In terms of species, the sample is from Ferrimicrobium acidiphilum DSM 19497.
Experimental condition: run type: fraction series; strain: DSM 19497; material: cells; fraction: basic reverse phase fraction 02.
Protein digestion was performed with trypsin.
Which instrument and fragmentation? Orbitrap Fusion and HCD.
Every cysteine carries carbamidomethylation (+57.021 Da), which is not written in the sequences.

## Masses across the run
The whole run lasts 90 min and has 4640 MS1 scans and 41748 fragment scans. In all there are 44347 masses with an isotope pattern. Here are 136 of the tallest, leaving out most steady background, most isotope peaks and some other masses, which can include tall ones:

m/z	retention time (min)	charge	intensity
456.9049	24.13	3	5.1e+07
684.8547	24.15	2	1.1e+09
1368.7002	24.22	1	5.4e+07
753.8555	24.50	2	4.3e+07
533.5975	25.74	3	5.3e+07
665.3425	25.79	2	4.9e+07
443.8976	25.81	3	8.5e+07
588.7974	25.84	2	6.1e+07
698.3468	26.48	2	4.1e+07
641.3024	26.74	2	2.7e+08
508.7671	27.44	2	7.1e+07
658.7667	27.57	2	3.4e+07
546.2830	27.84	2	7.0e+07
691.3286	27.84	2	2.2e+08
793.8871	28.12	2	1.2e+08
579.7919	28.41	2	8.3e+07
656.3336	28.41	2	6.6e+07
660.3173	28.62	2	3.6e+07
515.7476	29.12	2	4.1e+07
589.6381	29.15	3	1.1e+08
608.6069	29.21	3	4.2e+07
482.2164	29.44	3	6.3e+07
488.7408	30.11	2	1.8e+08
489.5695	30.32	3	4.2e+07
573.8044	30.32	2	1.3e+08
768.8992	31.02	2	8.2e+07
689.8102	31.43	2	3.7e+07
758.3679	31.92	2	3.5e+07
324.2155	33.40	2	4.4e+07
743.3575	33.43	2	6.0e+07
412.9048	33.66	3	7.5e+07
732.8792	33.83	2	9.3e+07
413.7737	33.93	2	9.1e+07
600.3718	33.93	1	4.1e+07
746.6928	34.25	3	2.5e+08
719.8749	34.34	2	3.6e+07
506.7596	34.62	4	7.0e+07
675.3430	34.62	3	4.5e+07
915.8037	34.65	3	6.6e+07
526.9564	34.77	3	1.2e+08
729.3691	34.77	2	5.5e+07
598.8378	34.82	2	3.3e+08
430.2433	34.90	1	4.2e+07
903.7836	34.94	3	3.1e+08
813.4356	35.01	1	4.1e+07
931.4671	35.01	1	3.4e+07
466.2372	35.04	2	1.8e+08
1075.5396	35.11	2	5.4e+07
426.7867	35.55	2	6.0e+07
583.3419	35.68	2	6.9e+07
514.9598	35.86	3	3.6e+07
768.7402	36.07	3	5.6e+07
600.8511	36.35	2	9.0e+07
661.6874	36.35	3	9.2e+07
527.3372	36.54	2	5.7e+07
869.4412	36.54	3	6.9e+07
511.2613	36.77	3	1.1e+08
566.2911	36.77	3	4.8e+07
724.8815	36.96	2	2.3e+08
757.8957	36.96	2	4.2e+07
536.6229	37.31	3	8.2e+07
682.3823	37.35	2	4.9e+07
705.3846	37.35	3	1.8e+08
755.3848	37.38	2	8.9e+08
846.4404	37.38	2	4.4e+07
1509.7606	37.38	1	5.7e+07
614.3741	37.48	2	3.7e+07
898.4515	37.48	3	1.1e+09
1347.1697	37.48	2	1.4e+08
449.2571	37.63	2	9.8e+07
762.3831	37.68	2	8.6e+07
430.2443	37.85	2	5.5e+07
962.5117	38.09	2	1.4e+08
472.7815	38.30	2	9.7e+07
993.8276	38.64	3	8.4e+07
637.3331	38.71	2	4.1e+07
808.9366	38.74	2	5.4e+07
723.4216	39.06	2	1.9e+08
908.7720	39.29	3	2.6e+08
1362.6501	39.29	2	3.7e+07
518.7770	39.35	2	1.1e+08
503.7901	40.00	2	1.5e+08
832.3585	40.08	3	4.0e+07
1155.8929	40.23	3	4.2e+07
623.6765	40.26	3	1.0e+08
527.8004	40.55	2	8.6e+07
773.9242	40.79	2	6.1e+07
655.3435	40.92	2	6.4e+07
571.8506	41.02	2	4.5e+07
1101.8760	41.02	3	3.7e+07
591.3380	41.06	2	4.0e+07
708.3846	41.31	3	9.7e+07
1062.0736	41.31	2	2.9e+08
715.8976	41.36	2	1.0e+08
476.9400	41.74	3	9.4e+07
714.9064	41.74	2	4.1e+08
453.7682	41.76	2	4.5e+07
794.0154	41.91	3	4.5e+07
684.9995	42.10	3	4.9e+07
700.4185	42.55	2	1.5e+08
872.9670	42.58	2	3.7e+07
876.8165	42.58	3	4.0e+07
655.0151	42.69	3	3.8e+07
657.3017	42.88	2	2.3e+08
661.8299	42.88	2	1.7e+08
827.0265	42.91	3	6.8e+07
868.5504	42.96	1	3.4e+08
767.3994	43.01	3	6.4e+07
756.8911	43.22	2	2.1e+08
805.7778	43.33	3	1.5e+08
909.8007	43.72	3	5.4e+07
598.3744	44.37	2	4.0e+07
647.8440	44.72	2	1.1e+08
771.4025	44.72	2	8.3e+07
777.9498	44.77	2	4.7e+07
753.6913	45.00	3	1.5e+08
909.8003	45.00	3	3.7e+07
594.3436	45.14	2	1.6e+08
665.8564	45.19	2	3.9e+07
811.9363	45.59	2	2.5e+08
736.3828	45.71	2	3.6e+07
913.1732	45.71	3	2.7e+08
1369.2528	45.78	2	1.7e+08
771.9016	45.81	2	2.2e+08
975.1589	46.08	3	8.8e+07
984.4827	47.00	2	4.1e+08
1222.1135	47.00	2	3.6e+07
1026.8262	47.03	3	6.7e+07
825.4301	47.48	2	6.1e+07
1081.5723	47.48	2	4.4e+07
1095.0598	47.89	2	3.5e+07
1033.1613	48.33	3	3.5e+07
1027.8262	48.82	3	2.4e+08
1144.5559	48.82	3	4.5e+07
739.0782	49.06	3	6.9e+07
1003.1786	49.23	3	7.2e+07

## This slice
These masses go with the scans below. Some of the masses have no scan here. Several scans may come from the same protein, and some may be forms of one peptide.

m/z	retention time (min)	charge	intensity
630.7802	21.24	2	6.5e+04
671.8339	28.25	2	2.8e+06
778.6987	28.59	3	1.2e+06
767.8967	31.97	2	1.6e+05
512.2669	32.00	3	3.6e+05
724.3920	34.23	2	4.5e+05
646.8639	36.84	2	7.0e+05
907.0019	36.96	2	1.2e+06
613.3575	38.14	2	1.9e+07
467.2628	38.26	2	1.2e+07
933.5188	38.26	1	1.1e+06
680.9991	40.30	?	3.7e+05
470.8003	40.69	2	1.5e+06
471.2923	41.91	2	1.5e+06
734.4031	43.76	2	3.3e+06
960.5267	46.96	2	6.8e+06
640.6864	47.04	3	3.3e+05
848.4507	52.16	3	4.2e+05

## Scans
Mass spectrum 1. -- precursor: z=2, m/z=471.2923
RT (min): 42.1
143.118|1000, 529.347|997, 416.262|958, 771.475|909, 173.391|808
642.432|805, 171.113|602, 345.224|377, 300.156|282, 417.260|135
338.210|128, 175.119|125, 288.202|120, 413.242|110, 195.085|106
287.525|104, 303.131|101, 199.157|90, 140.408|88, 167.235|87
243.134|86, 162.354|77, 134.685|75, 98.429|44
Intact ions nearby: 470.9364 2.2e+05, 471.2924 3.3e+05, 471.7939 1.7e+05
Annotation: 175.119 -> y1 +R | 288.202 -> y2 +L | 345.224 -> y3 +G | 416.262 -> y4 +A | 529.347 -> y5 +L | 642.432 -> y6 +L | 771.475 -> y7 +Q[Deamidated] | 171.113 -> b2 +GL | 300.156 -> b3 +Q[Deamidated] | 413.242 -> b4 +L | 143.118 -> a2 | 243.134 -> internal LQ[Deamidated]
Peptide: GLQ[Deamidated]LLAGLR (0.99)
Protein: Transcriptional regulator YqjI (yqjI, A0A0D8FT50)

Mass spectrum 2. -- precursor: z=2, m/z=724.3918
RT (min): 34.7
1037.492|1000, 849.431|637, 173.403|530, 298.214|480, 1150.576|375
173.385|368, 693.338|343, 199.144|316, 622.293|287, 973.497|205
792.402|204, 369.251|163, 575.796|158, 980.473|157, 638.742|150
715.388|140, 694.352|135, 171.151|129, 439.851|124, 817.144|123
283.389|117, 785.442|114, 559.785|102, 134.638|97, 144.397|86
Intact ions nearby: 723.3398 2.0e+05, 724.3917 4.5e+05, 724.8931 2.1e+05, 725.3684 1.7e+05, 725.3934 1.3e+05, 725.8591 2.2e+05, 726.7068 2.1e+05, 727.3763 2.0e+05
Annotation: 622.293 -> y6 | 693.338 -> y7 +A | 792.402 -> y8 +V | 849.431 -> y9 +G | 980.473 -> y10 +M | 1037.492 -> y11 +G | 1150.576 -> y12 +I | 575.796 -> y12²⁺ | 199.144 -> b2 +VV | 298.214 -> b3 +V | 973.497 -> y11-CH4SO | 171.151 -> a2 | 715.388 -> parent-H2O²⁺ | 369.251 -> internal VVIG
Peptide: VVVIGMGVAGTM[Oxidation]AAR (0.99)
Protein: Alanine dehydrogenase 1 (ald, A0A0D8FYF4)

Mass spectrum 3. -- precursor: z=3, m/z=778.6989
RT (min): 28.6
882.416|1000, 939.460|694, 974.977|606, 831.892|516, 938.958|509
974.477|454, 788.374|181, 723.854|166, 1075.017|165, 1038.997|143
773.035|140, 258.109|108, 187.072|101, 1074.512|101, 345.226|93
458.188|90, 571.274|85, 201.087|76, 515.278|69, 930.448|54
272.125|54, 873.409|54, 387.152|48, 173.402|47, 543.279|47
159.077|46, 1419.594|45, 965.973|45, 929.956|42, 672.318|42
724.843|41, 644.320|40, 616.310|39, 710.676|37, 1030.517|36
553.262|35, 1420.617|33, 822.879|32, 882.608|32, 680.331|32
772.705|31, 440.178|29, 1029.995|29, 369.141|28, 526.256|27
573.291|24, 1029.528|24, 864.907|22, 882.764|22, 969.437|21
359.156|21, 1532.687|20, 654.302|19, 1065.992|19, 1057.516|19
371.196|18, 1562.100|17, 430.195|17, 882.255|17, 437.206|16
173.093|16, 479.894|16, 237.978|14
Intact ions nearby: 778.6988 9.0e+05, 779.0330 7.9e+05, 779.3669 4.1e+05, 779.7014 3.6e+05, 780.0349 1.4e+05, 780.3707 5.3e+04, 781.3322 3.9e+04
Annotation: 345.226 -> y3 +LGR | 515.278 -> y10²⁺ | 616.310 -> y12²⁺ +SD | 680.331 -> y13²⁺ +Q | 723.854 -> y14²⁺ +S | 788.374 -> y15²⁺ +E | 831.892 -> y16²⁺ +S | 882.416 -> y17²⁺ +T | 938.958 -> y18²⁺ +L | 974.477 -> y19²⁺ +A | 1038.997 -> y20²⁺ +E | 1074.512 -> y21²⁺ +A | 187.072 -> b2 +GE | 258.109 -> b3 +A | 387.152 -> b4 +E | 458.188 -> b5 +A | 571.274 -> b6 +L | 672.318 -> b7 +T | 822.879 -> y16-H2O²⁺ | 873.409 -> y17-H2O²⁺ | 929.956 -> y18-H2O²⁺ | 930.448 -> y18-NH3²⁺ | 1029.995 -> y20-H2O²⁺ | 369.141 -> b4-H2O | 440.178 -> b5-H2O | 553.262 -> b6-H2O | 159.077 -> a2 | 359.156 -> a4 | 430.195 -> a5 | 543.279 -> a6 | 772.705 -> parent-H2O³⁺ | 173.093 -> internal EA-CO | 201.087 -> internal EA | 272.125 -> internal AEA | 939.460 -> y18²⁺ isotope | 974.977 -> y19²⁺ isotope | 1075.017 -> y21²⁺ isotope
Peptide: GEAEALTSESQSDAGGREVDLGR (0.99)
Protein: Transcriptional regulator YqjI (yqjI, A0A0D8FT50)

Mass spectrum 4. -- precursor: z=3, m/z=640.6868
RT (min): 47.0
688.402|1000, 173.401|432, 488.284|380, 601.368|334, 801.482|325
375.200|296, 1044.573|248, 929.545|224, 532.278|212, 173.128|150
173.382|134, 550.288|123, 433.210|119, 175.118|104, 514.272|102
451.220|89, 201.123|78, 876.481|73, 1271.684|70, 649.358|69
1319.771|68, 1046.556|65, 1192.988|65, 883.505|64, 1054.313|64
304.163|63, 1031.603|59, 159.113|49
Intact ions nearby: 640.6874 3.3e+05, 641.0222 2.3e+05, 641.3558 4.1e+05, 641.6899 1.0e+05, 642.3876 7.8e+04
Annotation: 175.118 -> y1 +R | 304.163 -> y2 +E | 375.200 -> y3 +A | 488.284 -> y4 +L | 601.368 -> y5 +L | 688.402 -> y6 +S | 801.482 -> y7 +L | 929.545 -> y8 +Q | 1044.573 -> y9 +D | 451.220 -> b4 | 550.288 -> b5 +V | 649.358 -> b6 +V | 876.481 -> b8 +NL | 514.272 -> y9-NH3²⁺ | 433.210 -> b4-H2O | 532.278 -> b5-H2O | 159.113 -> a2 | 173.128 -> internal TV-CO | 201.123 -> internal TV
Peptide: VSYTVVNLDQLSLLAER (0.99)
Protein: Large ribosomal subunit protein uL15 (rplO, A0A0D8FX62)

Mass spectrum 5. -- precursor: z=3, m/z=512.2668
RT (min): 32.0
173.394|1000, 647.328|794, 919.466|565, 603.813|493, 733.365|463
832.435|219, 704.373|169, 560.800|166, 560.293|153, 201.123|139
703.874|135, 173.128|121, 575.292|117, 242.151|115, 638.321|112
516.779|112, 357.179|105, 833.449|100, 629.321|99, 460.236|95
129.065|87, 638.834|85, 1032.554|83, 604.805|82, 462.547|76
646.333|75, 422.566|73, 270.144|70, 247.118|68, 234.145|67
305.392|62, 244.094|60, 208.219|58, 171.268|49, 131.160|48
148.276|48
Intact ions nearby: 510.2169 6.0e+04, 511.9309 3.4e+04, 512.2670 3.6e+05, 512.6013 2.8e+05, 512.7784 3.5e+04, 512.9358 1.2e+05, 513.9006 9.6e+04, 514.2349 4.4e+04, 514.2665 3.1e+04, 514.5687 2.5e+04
Annotation: 234.145 -> y2 +SK | 575.292 -> y5 +HGF | 646.333 -> y6 +A | 733.365 -> y7 +S | 832.435 -> y8 +V | 919.466 -> y9 +S | 460.236 -> y9²⁺ | 1032.554 -> y10 +L | 516.779 -> y10²⁺ | 560.293 -> y11²⁺ +S | 603.813 -> y12²⁺ +S | 647.328 -> y13²⁺ +S | 703.874 -> y14²⁺ +L | 129.065 -> b2 +GA | 242.151 -> b3 +L | 638.321 -> y13-H2O²⁺ | 173.128 -> internal LS-CO | 201.123 -> internal LS | 560.800 -> y11²⁺ isotope | 704.373 -> y14²⁺ isotope
Peptide: GALSSSLSVSAHGFSK (0.99)
Protein: Large ribosomal subunit protein uL15 (rplO, A0A0D8FX62)

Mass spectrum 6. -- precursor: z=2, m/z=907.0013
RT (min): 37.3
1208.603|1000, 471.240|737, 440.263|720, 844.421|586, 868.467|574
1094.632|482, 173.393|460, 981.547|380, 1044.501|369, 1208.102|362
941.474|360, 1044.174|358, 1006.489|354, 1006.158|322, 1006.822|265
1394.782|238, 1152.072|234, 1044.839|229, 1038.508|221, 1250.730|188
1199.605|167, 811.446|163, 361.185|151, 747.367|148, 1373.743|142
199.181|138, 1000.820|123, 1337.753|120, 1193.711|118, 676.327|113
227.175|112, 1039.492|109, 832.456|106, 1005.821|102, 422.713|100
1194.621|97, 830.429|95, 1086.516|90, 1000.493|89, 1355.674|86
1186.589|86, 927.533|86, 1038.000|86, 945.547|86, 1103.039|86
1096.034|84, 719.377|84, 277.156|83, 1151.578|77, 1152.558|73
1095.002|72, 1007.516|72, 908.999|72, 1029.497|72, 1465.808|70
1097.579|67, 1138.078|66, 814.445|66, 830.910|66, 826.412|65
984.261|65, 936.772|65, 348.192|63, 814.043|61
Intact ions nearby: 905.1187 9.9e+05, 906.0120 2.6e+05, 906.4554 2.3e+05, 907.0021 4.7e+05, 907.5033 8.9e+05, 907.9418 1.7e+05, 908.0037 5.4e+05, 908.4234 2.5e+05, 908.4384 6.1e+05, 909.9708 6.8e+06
Annotation: 440.263 -> y4 | 811.446 -> y9 | 868.467 -> y10 +G | 981.547 -> y11 +L | 1094.632 -> y12 +L | 1193.711 -> y13 +V | 1250.730 -> y14 +G | 1337.753 -> y15 +S | 1394.782 -> y16 +G | 1465.808 -> y17 +A | 277.156 -> b2 +YL | 348.192 -> b3 +A | 719.377 -> b8 | 832.456 -> b9 +L | 945.547 -> b10 +L | 1373.743 -> b16 | 814.445 -> b9-H2O | 927.533 -> b10-H2O
Peptide: YLAAGSGVLLGGSAGVPPAR (0.99)
Protein: Alanine dehydrogenase 1 (ald, A0A0D8FYF4)

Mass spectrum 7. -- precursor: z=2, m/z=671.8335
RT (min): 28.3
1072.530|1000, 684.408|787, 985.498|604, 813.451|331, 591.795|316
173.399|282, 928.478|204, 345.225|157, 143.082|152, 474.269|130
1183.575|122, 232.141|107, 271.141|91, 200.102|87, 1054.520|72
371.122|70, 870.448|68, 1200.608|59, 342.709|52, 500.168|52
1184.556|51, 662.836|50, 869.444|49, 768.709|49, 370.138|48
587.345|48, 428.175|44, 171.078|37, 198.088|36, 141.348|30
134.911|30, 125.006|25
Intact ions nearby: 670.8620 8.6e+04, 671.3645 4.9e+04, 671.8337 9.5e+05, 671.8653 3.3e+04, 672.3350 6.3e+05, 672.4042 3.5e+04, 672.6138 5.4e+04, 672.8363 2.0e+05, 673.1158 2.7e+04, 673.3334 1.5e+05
Annotation: 232.141 -> y2 +GR | 345.225 -> y3 +L | 474.269 -> y4 +E | 684.408 -> y6 +PI | 342.709 -> y6²⁺ | 813.451 -> y7 +E | 928.478 -> y8 +D | 985.498 -> y9 +G | 1072.530 -> y10 +S | 143.082 -> b2 +AA | 271.141 -> b3 +Q | 1054.520 -> y10-H2O | 591.795 -> y11-H2O²⁺ | 662.836 -> parent-H2O²⁺ | 200.102 -> internal AQ
Peptide: AAQSGDEPIELGR (0.99)
Protein: Porphobilinogen deaminase (hemC, A0A0D8FWX1)

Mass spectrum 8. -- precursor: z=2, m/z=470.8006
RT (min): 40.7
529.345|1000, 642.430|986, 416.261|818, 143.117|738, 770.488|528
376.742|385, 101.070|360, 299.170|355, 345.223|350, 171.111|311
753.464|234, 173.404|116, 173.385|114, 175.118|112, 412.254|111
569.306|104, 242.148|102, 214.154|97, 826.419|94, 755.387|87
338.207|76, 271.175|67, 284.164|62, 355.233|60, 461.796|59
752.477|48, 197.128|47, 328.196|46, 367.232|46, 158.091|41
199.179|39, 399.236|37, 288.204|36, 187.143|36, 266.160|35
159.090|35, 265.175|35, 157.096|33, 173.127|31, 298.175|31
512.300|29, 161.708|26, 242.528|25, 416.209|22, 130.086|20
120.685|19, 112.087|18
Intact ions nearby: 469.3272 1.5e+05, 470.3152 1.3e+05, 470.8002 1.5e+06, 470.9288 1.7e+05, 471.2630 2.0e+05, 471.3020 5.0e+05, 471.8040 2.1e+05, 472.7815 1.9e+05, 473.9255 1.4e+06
Against scan 1, this peptide measures about 0.98 Da lighter. Shared peaks include scan 1's b2, y1, y2, y3, y4, y5 and y6. Shifted by that mass: that scan's b3 to 299.170, b4 to 412.254, y7 to 770.488.
Annotation: 175.118 -> y1 +R | 288.204 -> y2 +L | 345.223 -> y3 +G | 416.261 -> y4 +A | 529.345 -> y5 +L | 265.175 -> y5²⁺ | 642.430 -> y6 +L | 770.488 -> y7 +Q | 171.111 -> b2 +GL | 299.170 -> b3 +Q | 412.254 -> b4 +L | 158.091 -> y1-NH3 | 328.196 -> y3-NH3 | 399.236 -> y4-NH3 | 753.464 -> y7-NH3 | 143.117 -> a2 | 271.175 -> a3 | 461.796 -> parent-H2O²⁺ | 214.154 -> internal LQ-CO | 242.148 -> internal LQ | 355.233 -> internal LQL | 101.070 -> imm. Q | 112.087 -> imm. R-NH3
Peptide: GLQLLAGLR (0.99)
Protein: Transcriptional regulator YqjI (yqjI, A0A0D8FT50)

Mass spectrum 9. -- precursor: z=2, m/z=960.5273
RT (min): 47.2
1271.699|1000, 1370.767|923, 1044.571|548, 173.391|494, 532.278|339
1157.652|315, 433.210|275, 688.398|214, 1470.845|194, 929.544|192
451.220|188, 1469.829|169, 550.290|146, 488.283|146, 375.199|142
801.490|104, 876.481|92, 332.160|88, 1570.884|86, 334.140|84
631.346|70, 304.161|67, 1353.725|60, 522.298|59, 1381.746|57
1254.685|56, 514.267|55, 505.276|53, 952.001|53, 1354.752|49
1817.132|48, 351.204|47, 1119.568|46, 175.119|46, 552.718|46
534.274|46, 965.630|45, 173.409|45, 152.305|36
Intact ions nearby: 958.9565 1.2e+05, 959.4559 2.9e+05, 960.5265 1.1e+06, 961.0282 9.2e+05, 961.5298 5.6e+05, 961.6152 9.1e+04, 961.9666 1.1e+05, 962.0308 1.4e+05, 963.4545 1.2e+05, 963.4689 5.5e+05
The same neutral mass as scan 4, in a different charge state and at about the same time. The peaks in common include scan 4's y1, y2, y3, y4, y6, y7, y8 and y9.
Annotation: 175.119 -> y1 +R | 304.161 -> y2 +E | 375.199 -> y3 +A | 488.283 -> y4 +L | 688.398 -> y6 +SL | 801.490 -> y7 +L | 929.544 -> y8 +Q | 1044.571 -> y9 +D | 1157.652 -> y10 +L | 1271.699 -> y11 +N | 1370.767 -> y12 +V | 1469.829 -> y13 +V | 1570.884 -> y14 +T | 451.220 -> b4 | 550.290 -> b5 +V | 876.481 -> b8 +VNL | 1119.568 -> b10 +DQ | 332.160 -> b3-H2O | 433.210 -> b4-H2O | 532.278 -> b5-H2O | 631.346 -> b6-H2O | 1470.845 -> y13 isotope
Peptide: VSYTVVNLDQLSLLAER (0.99)
Protein: Large ribosomal subunit protein uL15 (rplO, A0A0D8FX62)

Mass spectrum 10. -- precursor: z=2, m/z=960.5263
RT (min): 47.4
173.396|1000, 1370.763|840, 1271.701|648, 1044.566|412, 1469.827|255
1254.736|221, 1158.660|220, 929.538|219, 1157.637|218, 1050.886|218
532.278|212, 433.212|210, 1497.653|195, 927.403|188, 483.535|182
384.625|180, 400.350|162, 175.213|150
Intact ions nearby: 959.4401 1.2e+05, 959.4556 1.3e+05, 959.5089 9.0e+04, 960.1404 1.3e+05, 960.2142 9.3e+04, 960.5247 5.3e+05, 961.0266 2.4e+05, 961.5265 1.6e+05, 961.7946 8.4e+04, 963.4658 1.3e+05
Same precursor as scan 9 and at about the same time. The peaks in common include scan 9's y8, y9, y10, y11, y12 and y13.
Annotation: 929.538 -> y8 | 1044.566 -> y9 +D | 1157.637 -> y10 +L | 1271.701 -> y11 +N | 1370.763 -> y12 +V | 1469.827 -> y13 +V | 433.212 -> b4-H2O | 532.278 -> b5-H2O
Peptide: VSYTVVNLDQLSLLAER (0.90)
Protein: Large ribosomal subunit protein uL15 (rplO, A0A0D8FX62)

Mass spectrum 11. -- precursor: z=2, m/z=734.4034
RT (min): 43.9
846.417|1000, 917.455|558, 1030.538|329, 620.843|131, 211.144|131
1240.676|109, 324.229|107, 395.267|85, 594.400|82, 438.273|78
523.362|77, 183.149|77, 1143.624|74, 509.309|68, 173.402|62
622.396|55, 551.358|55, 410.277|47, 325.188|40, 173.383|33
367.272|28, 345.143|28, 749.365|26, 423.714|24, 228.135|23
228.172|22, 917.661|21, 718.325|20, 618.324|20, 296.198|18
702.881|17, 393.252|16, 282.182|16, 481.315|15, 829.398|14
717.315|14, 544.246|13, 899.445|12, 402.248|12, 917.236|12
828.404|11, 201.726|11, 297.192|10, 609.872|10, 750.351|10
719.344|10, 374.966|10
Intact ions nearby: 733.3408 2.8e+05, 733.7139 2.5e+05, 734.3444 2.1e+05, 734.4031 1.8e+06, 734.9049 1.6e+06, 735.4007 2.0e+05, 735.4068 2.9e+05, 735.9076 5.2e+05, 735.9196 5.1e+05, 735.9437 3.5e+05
Annotation: 402.248 -> y4 | 618.324 -> y6 +SE | 749.365 -> y7 +M | 846.417 -> y8 +P | 423.714 -> y8²⁺ | 917.455 -> y9 +A | 1030.538 -> y10 +L | 1143.624 -> y11 +L | 1240.676 -> y12 +P | 620.843 -> y12²⁺ | 228.135 -> b3 +GGL | 325.188 -> b4 +P | 438.273 -> b5 +L | 551.358 -> b6 +L | 622.396 -> b7 +A | 828.404 -> y8-H2O | 829.398 -> y8-NH3 | 899.445 -> y9-H2O | 297.192 -> a4 | 410.277 -> a5 | 523.362 -> a6 | 594.400 -> a7 | 183.149 -> internal LP-CO | 211.144 -> internal LP | 282.182 -> internal LAP | 324.229 -> internal LPL | 395.267 -> internal PLLA | 544.246 -> internal PMSEV
Peptide: GGLPLLAPMSEVAGR (0.99)
Protein: Alanine dehydrogenase 1 (ald, A0A0D8FYF4)

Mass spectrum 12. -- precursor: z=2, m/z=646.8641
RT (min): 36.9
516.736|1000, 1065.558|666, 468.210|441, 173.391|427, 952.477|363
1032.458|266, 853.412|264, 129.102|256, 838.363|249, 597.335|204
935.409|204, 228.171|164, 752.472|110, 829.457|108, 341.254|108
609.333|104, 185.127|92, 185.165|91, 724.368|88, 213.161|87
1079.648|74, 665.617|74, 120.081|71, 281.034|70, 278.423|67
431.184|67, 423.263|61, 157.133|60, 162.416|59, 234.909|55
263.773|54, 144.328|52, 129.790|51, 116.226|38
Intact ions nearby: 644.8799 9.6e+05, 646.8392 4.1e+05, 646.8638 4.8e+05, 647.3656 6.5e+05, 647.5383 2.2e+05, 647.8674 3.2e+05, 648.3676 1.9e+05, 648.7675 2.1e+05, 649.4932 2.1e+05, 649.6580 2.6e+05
Annotation: 609.333 -> y5 | 724.368 -> y6 +D | 853.412 -> y7 +E | 952.477 -> y8 +V | 1065.558 -> y9 +I | 597.335 -> y10²⁺ +K | 228.171 -> b2 +VK | 341.254 -> b3 +I | 120.081 -> imm. F
Peptide: VKIVEDLFSSR (0.99)
Protein: ATP synthase subunit delta (atpD2, A0A0D8FWA4)

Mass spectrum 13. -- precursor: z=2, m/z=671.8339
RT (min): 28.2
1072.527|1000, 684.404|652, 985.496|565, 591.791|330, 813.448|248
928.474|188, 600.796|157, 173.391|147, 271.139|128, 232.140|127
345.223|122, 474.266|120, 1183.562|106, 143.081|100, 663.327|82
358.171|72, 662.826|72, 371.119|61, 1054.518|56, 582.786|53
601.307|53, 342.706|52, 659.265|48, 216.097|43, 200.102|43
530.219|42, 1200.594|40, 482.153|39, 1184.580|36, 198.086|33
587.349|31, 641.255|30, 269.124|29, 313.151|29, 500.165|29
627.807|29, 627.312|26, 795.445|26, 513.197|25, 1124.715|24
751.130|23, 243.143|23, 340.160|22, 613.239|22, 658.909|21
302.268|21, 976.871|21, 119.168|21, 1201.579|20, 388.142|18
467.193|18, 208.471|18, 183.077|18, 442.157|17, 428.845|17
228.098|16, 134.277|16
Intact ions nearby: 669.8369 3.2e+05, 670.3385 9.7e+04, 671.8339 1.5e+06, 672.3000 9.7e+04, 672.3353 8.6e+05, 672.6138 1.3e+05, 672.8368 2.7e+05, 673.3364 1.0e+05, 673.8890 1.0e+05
The same precursor as scan 7 and at about the same time. Shared peaks include scan 7's y3, y4, y6, y6²⁺, y7, y8, y9 and y10.
Annotation: 232.140 -> y2 +GR | 345.223 -> y3 +L | 474.266 -> y4 +E | 587.349 -> y5 +I | 684.404 -> y6 +P | 342.706 -> y6²⁺ | 813.448 -> y7 +E | 928.474 -> y8 +D | 985.496 -> y9 +G | 1072.527 -> y10 +S | 1200.594 -> y11 +Q | 600.796 -> y11²⁺ | 143.081 -> b2 +AA | 271.139 -> b3 +Q | 358.171 -> b4 +S | 530.219 -> b6 +GD | 659.265 -> b7 +E | 795.445 -> y7-H2O | 1054.518 -> y10-H2O | 1183.562 -> y11-NH3 | 591.791 -> y11-H2O²⁺ | 627.312 -> y12-H2O²⁺ | 627.807 -> y12-NH3²⁺ | 340.160 -> b4-H2O | 513.197 -> b6-NH3 | 641.255 -> b7-H2O | 243.143 -> a3 | 662.826 -> parent-H2O²⁺ | 663.327 -> parent-NH3²⁺ | 198.086 -> internal QS-H2O | 200.102 -> internal AQ | 216.097 -> internal QS
Peptide: AAQSGDEPIELGR (0.99)
Protein: Porphobilinogen deaminase (hemC, A0A0D8FWX1)

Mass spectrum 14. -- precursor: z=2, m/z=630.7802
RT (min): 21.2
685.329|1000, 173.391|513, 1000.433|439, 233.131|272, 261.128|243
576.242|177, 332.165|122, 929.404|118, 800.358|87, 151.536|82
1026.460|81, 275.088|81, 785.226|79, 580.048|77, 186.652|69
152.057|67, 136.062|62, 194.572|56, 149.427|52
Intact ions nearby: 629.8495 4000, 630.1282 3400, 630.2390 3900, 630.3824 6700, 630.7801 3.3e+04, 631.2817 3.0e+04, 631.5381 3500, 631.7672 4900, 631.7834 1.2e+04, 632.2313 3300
Annotation: 685.329 -> y6 | 800.358 -> y7 +D | 929.404 -> y8 +E | 1000.433 -> y9 +A | 261.128 -> b2 +M[Oxidation]L | 332.165 -> b3 +A | 576.242 -> b5 +ED | 233.131 -> a2
Peptide: M[Oxidation]LAEDPPNSDR (0.90)
Protein: Transcriptional regulator YqjI (yqjI, A0A0D8FT50)

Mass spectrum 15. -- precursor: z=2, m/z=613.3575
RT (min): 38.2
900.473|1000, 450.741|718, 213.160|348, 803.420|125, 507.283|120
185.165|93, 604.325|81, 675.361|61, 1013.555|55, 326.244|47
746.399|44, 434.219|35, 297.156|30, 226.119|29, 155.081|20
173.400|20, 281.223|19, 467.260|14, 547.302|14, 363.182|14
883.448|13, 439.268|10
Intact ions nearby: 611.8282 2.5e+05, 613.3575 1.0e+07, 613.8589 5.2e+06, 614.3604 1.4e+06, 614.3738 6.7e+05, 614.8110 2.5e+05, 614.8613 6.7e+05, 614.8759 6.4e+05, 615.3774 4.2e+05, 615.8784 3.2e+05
Annotation: 363.182 -> y3 +GMR | 434.219 -> y4 +A | 547.302 -> y5 +I | 604.325 -> y6 +G | 675.361 -> y7 +A | 746.399 -> y8 +A | 803.420 -> y9 +G | 900.473 -> y10 +P | 450.741 -> y10²⁺ | 1013.555 -> y11 +I | 507.283 -> y11²⁺ | 213.160 -> b2 +VL | 326.244 -> b3 +I | 883.448 -> y10-NH3 | 185.165 -> a2 | 155.081 -> internal PG | 226.119 -> internal PGA | 297.156 -> internal PGAA | 467.260 -> internal PGAAGI
Peptide: VLIPGAAGIAGMR (0.99)
Protein: Inner membrane protein YghB (yghB2, A0A0D8FX90)

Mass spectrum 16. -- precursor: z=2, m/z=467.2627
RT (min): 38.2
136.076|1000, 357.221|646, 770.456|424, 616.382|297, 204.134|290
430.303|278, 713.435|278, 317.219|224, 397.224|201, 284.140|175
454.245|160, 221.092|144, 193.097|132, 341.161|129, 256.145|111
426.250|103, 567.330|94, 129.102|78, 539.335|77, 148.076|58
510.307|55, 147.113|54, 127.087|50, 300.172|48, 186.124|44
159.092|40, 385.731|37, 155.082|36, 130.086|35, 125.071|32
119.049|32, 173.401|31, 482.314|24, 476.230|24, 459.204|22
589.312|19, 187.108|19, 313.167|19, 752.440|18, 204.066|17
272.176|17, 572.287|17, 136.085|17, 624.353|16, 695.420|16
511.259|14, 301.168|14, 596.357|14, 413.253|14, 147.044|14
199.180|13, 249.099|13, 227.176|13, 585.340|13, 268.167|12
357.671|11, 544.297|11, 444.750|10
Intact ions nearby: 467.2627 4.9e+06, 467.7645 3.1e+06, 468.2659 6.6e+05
Annotation: 147.113 -> y1 +K | 204.134 -> y2 +G | 317.219 -> y3 +I | 430.303 -> y4 +L | 616.382 -> y5 +W | 713.435 -> y6 +P | 357.221 -> y6²⁺ | 770.456 -> y7 +G | 385.731 -> y7²⁺ | 221.092 -> b2 +YG | 129.102 -> y1-H2O | 130.086 -> y1-NH3 | 186.124 -> y2-H2O | 187.108 -> y2-NH3 | 193.097 -> a2 | 127.087 -> internal GP-CO | 155.082 -> internal GP | 199.180 -> internal LI-CO | 227.176 -> internal LI | 256.145 -> internal PW-CO | 272.176 -> internal WL-CO | 284.140 -> internal PW | 300.172 -> internal WL | 341.161 -> internal GPW | 397.224 -> internal PWL | 413.253 -> internal WLI | 454.245 -> internal GPWL | 510.307 -> internal PWLI | 567.330 -> internal PWLIG | 136.076 -> imm. Y | 159.092 -> imm. W
Peptide: YGPWLIGK (0.99)
Protein: Inner membrane protein YghB (yghB2, A0A0D8FX90)

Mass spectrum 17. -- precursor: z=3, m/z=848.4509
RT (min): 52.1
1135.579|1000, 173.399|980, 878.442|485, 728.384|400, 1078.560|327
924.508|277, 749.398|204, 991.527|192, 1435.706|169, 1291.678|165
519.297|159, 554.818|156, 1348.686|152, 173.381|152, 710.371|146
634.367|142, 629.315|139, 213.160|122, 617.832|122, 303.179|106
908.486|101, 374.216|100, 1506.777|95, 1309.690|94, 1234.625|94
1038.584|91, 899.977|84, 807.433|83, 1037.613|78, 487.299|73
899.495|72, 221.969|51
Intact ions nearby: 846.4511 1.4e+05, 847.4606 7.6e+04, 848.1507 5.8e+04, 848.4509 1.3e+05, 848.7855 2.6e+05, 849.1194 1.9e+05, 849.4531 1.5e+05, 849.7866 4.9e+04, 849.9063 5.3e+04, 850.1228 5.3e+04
Annotation: 303.179 -> y3 +GAR | 374.216 -> y4 +A | 487.299 -> y5 +L | 634.367 -> y6 +F | 749.398 -> y7 +D | 878.442 -> y8 +E | 991.527 -> y9 +L | 1078.560 -> y10 +S | 1135.579 -> y11 +G | 617.832 -> y12²⁺ +V | 1291.678 -> y13 +G | 1348.686 -> y14 +G | 1435.706 -> y15 +S | 1506.777 -> y16 +A | 908.486 -> y19²⁺ +PVI | 213.160 -> b2 +VL | 629.315 -> b6 | 728.384 -> b7 +V | 924.508 -> b9 +PV | 1309.690 -> b14 | 899.495 -> y19-H2O²⁺ | 899.977 -> y19-NH3²⁺ | 710.371 -> b7-H2O | 807.433 -> b8-H2O
Peptide: VLAETDVPVIASGGVGSLEDFLAGAR (0.99)
Protein: Imidazole glycerol phosphate synthase subunit HisF (hisF, A0A0D8FRQ2)

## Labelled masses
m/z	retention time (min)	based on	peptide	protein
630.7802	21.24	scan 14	M[Oxidation]LAEDPPNSDR	yqjI
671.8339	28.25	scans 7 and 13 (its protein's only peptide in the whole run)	AAQSGDEPIELGR	hemC (rests on one peptide)
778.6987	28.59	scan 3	GEAEALTSESQSDAGGREVDLGR	yqjI
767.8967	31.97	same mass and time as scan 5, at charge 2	GALSSSLSVSAHGFSK	rplO
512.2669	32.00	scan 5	GALSSSLSVSAHGFSK	rplO
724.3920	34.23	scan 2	VVVIGMGVAGTM[Oxidation]AAR	ald
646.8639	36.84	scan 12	VKIVEDLFSSR	atpD2
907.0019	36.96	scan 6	YLAAGSGVLLGGSAGVPPAR	ald
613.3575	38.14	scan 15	VLIPGAAGIAGMR	yghB2
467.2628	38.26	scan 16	YGPWLIGK	yghB2
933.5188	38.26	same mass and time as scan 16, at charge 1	YGPWLIGK	yghB2
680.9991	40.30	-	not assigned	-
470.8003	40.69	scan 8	GLQLLAGLR	yqjI
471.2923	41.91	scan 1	GLQ[Deamidated]LLAGLR	yqjI
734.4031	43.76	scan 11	GGLPLLAPMSEVAGR	ald
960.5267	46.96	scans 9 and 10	VSYTVVNLDQLSLLAER	rplO
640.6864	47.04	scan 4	VSYTVVNLDQLSLLAER	rplO
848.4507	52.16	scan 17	VLAETDVPVIASGGVGSLEDFLAGAR	hisF

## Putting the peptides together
- Scans 1, 3, 8 and 14: 3 peptides of Transcriptional regulator YqjI (yqjI, A0A0D8FT50). These scans cover residues 122-144, 168-176 and 182-192 of its 192 residues.
- Scans 2, 6 and 11: 3 peptides of Alanine dehydrogenase 1 (ald, A0A0D8FYF4). These scans cover residues 125-139 and 148-182 of its 351 residues.
- Scans 4, 5, 9 and 10: 2 peptides of Large ribosomal subunit protein uL15 (rplO, A0A0D8FX62). These scans cover residues 72-88 and 116-131 of its 166 residues.
- Scans 15 and 16: 2 peptides of Inner membrane protein YghB (yghB2, A0A0D8FX90). These scans cover residues 81-88 and 125-137 of its 216 residues.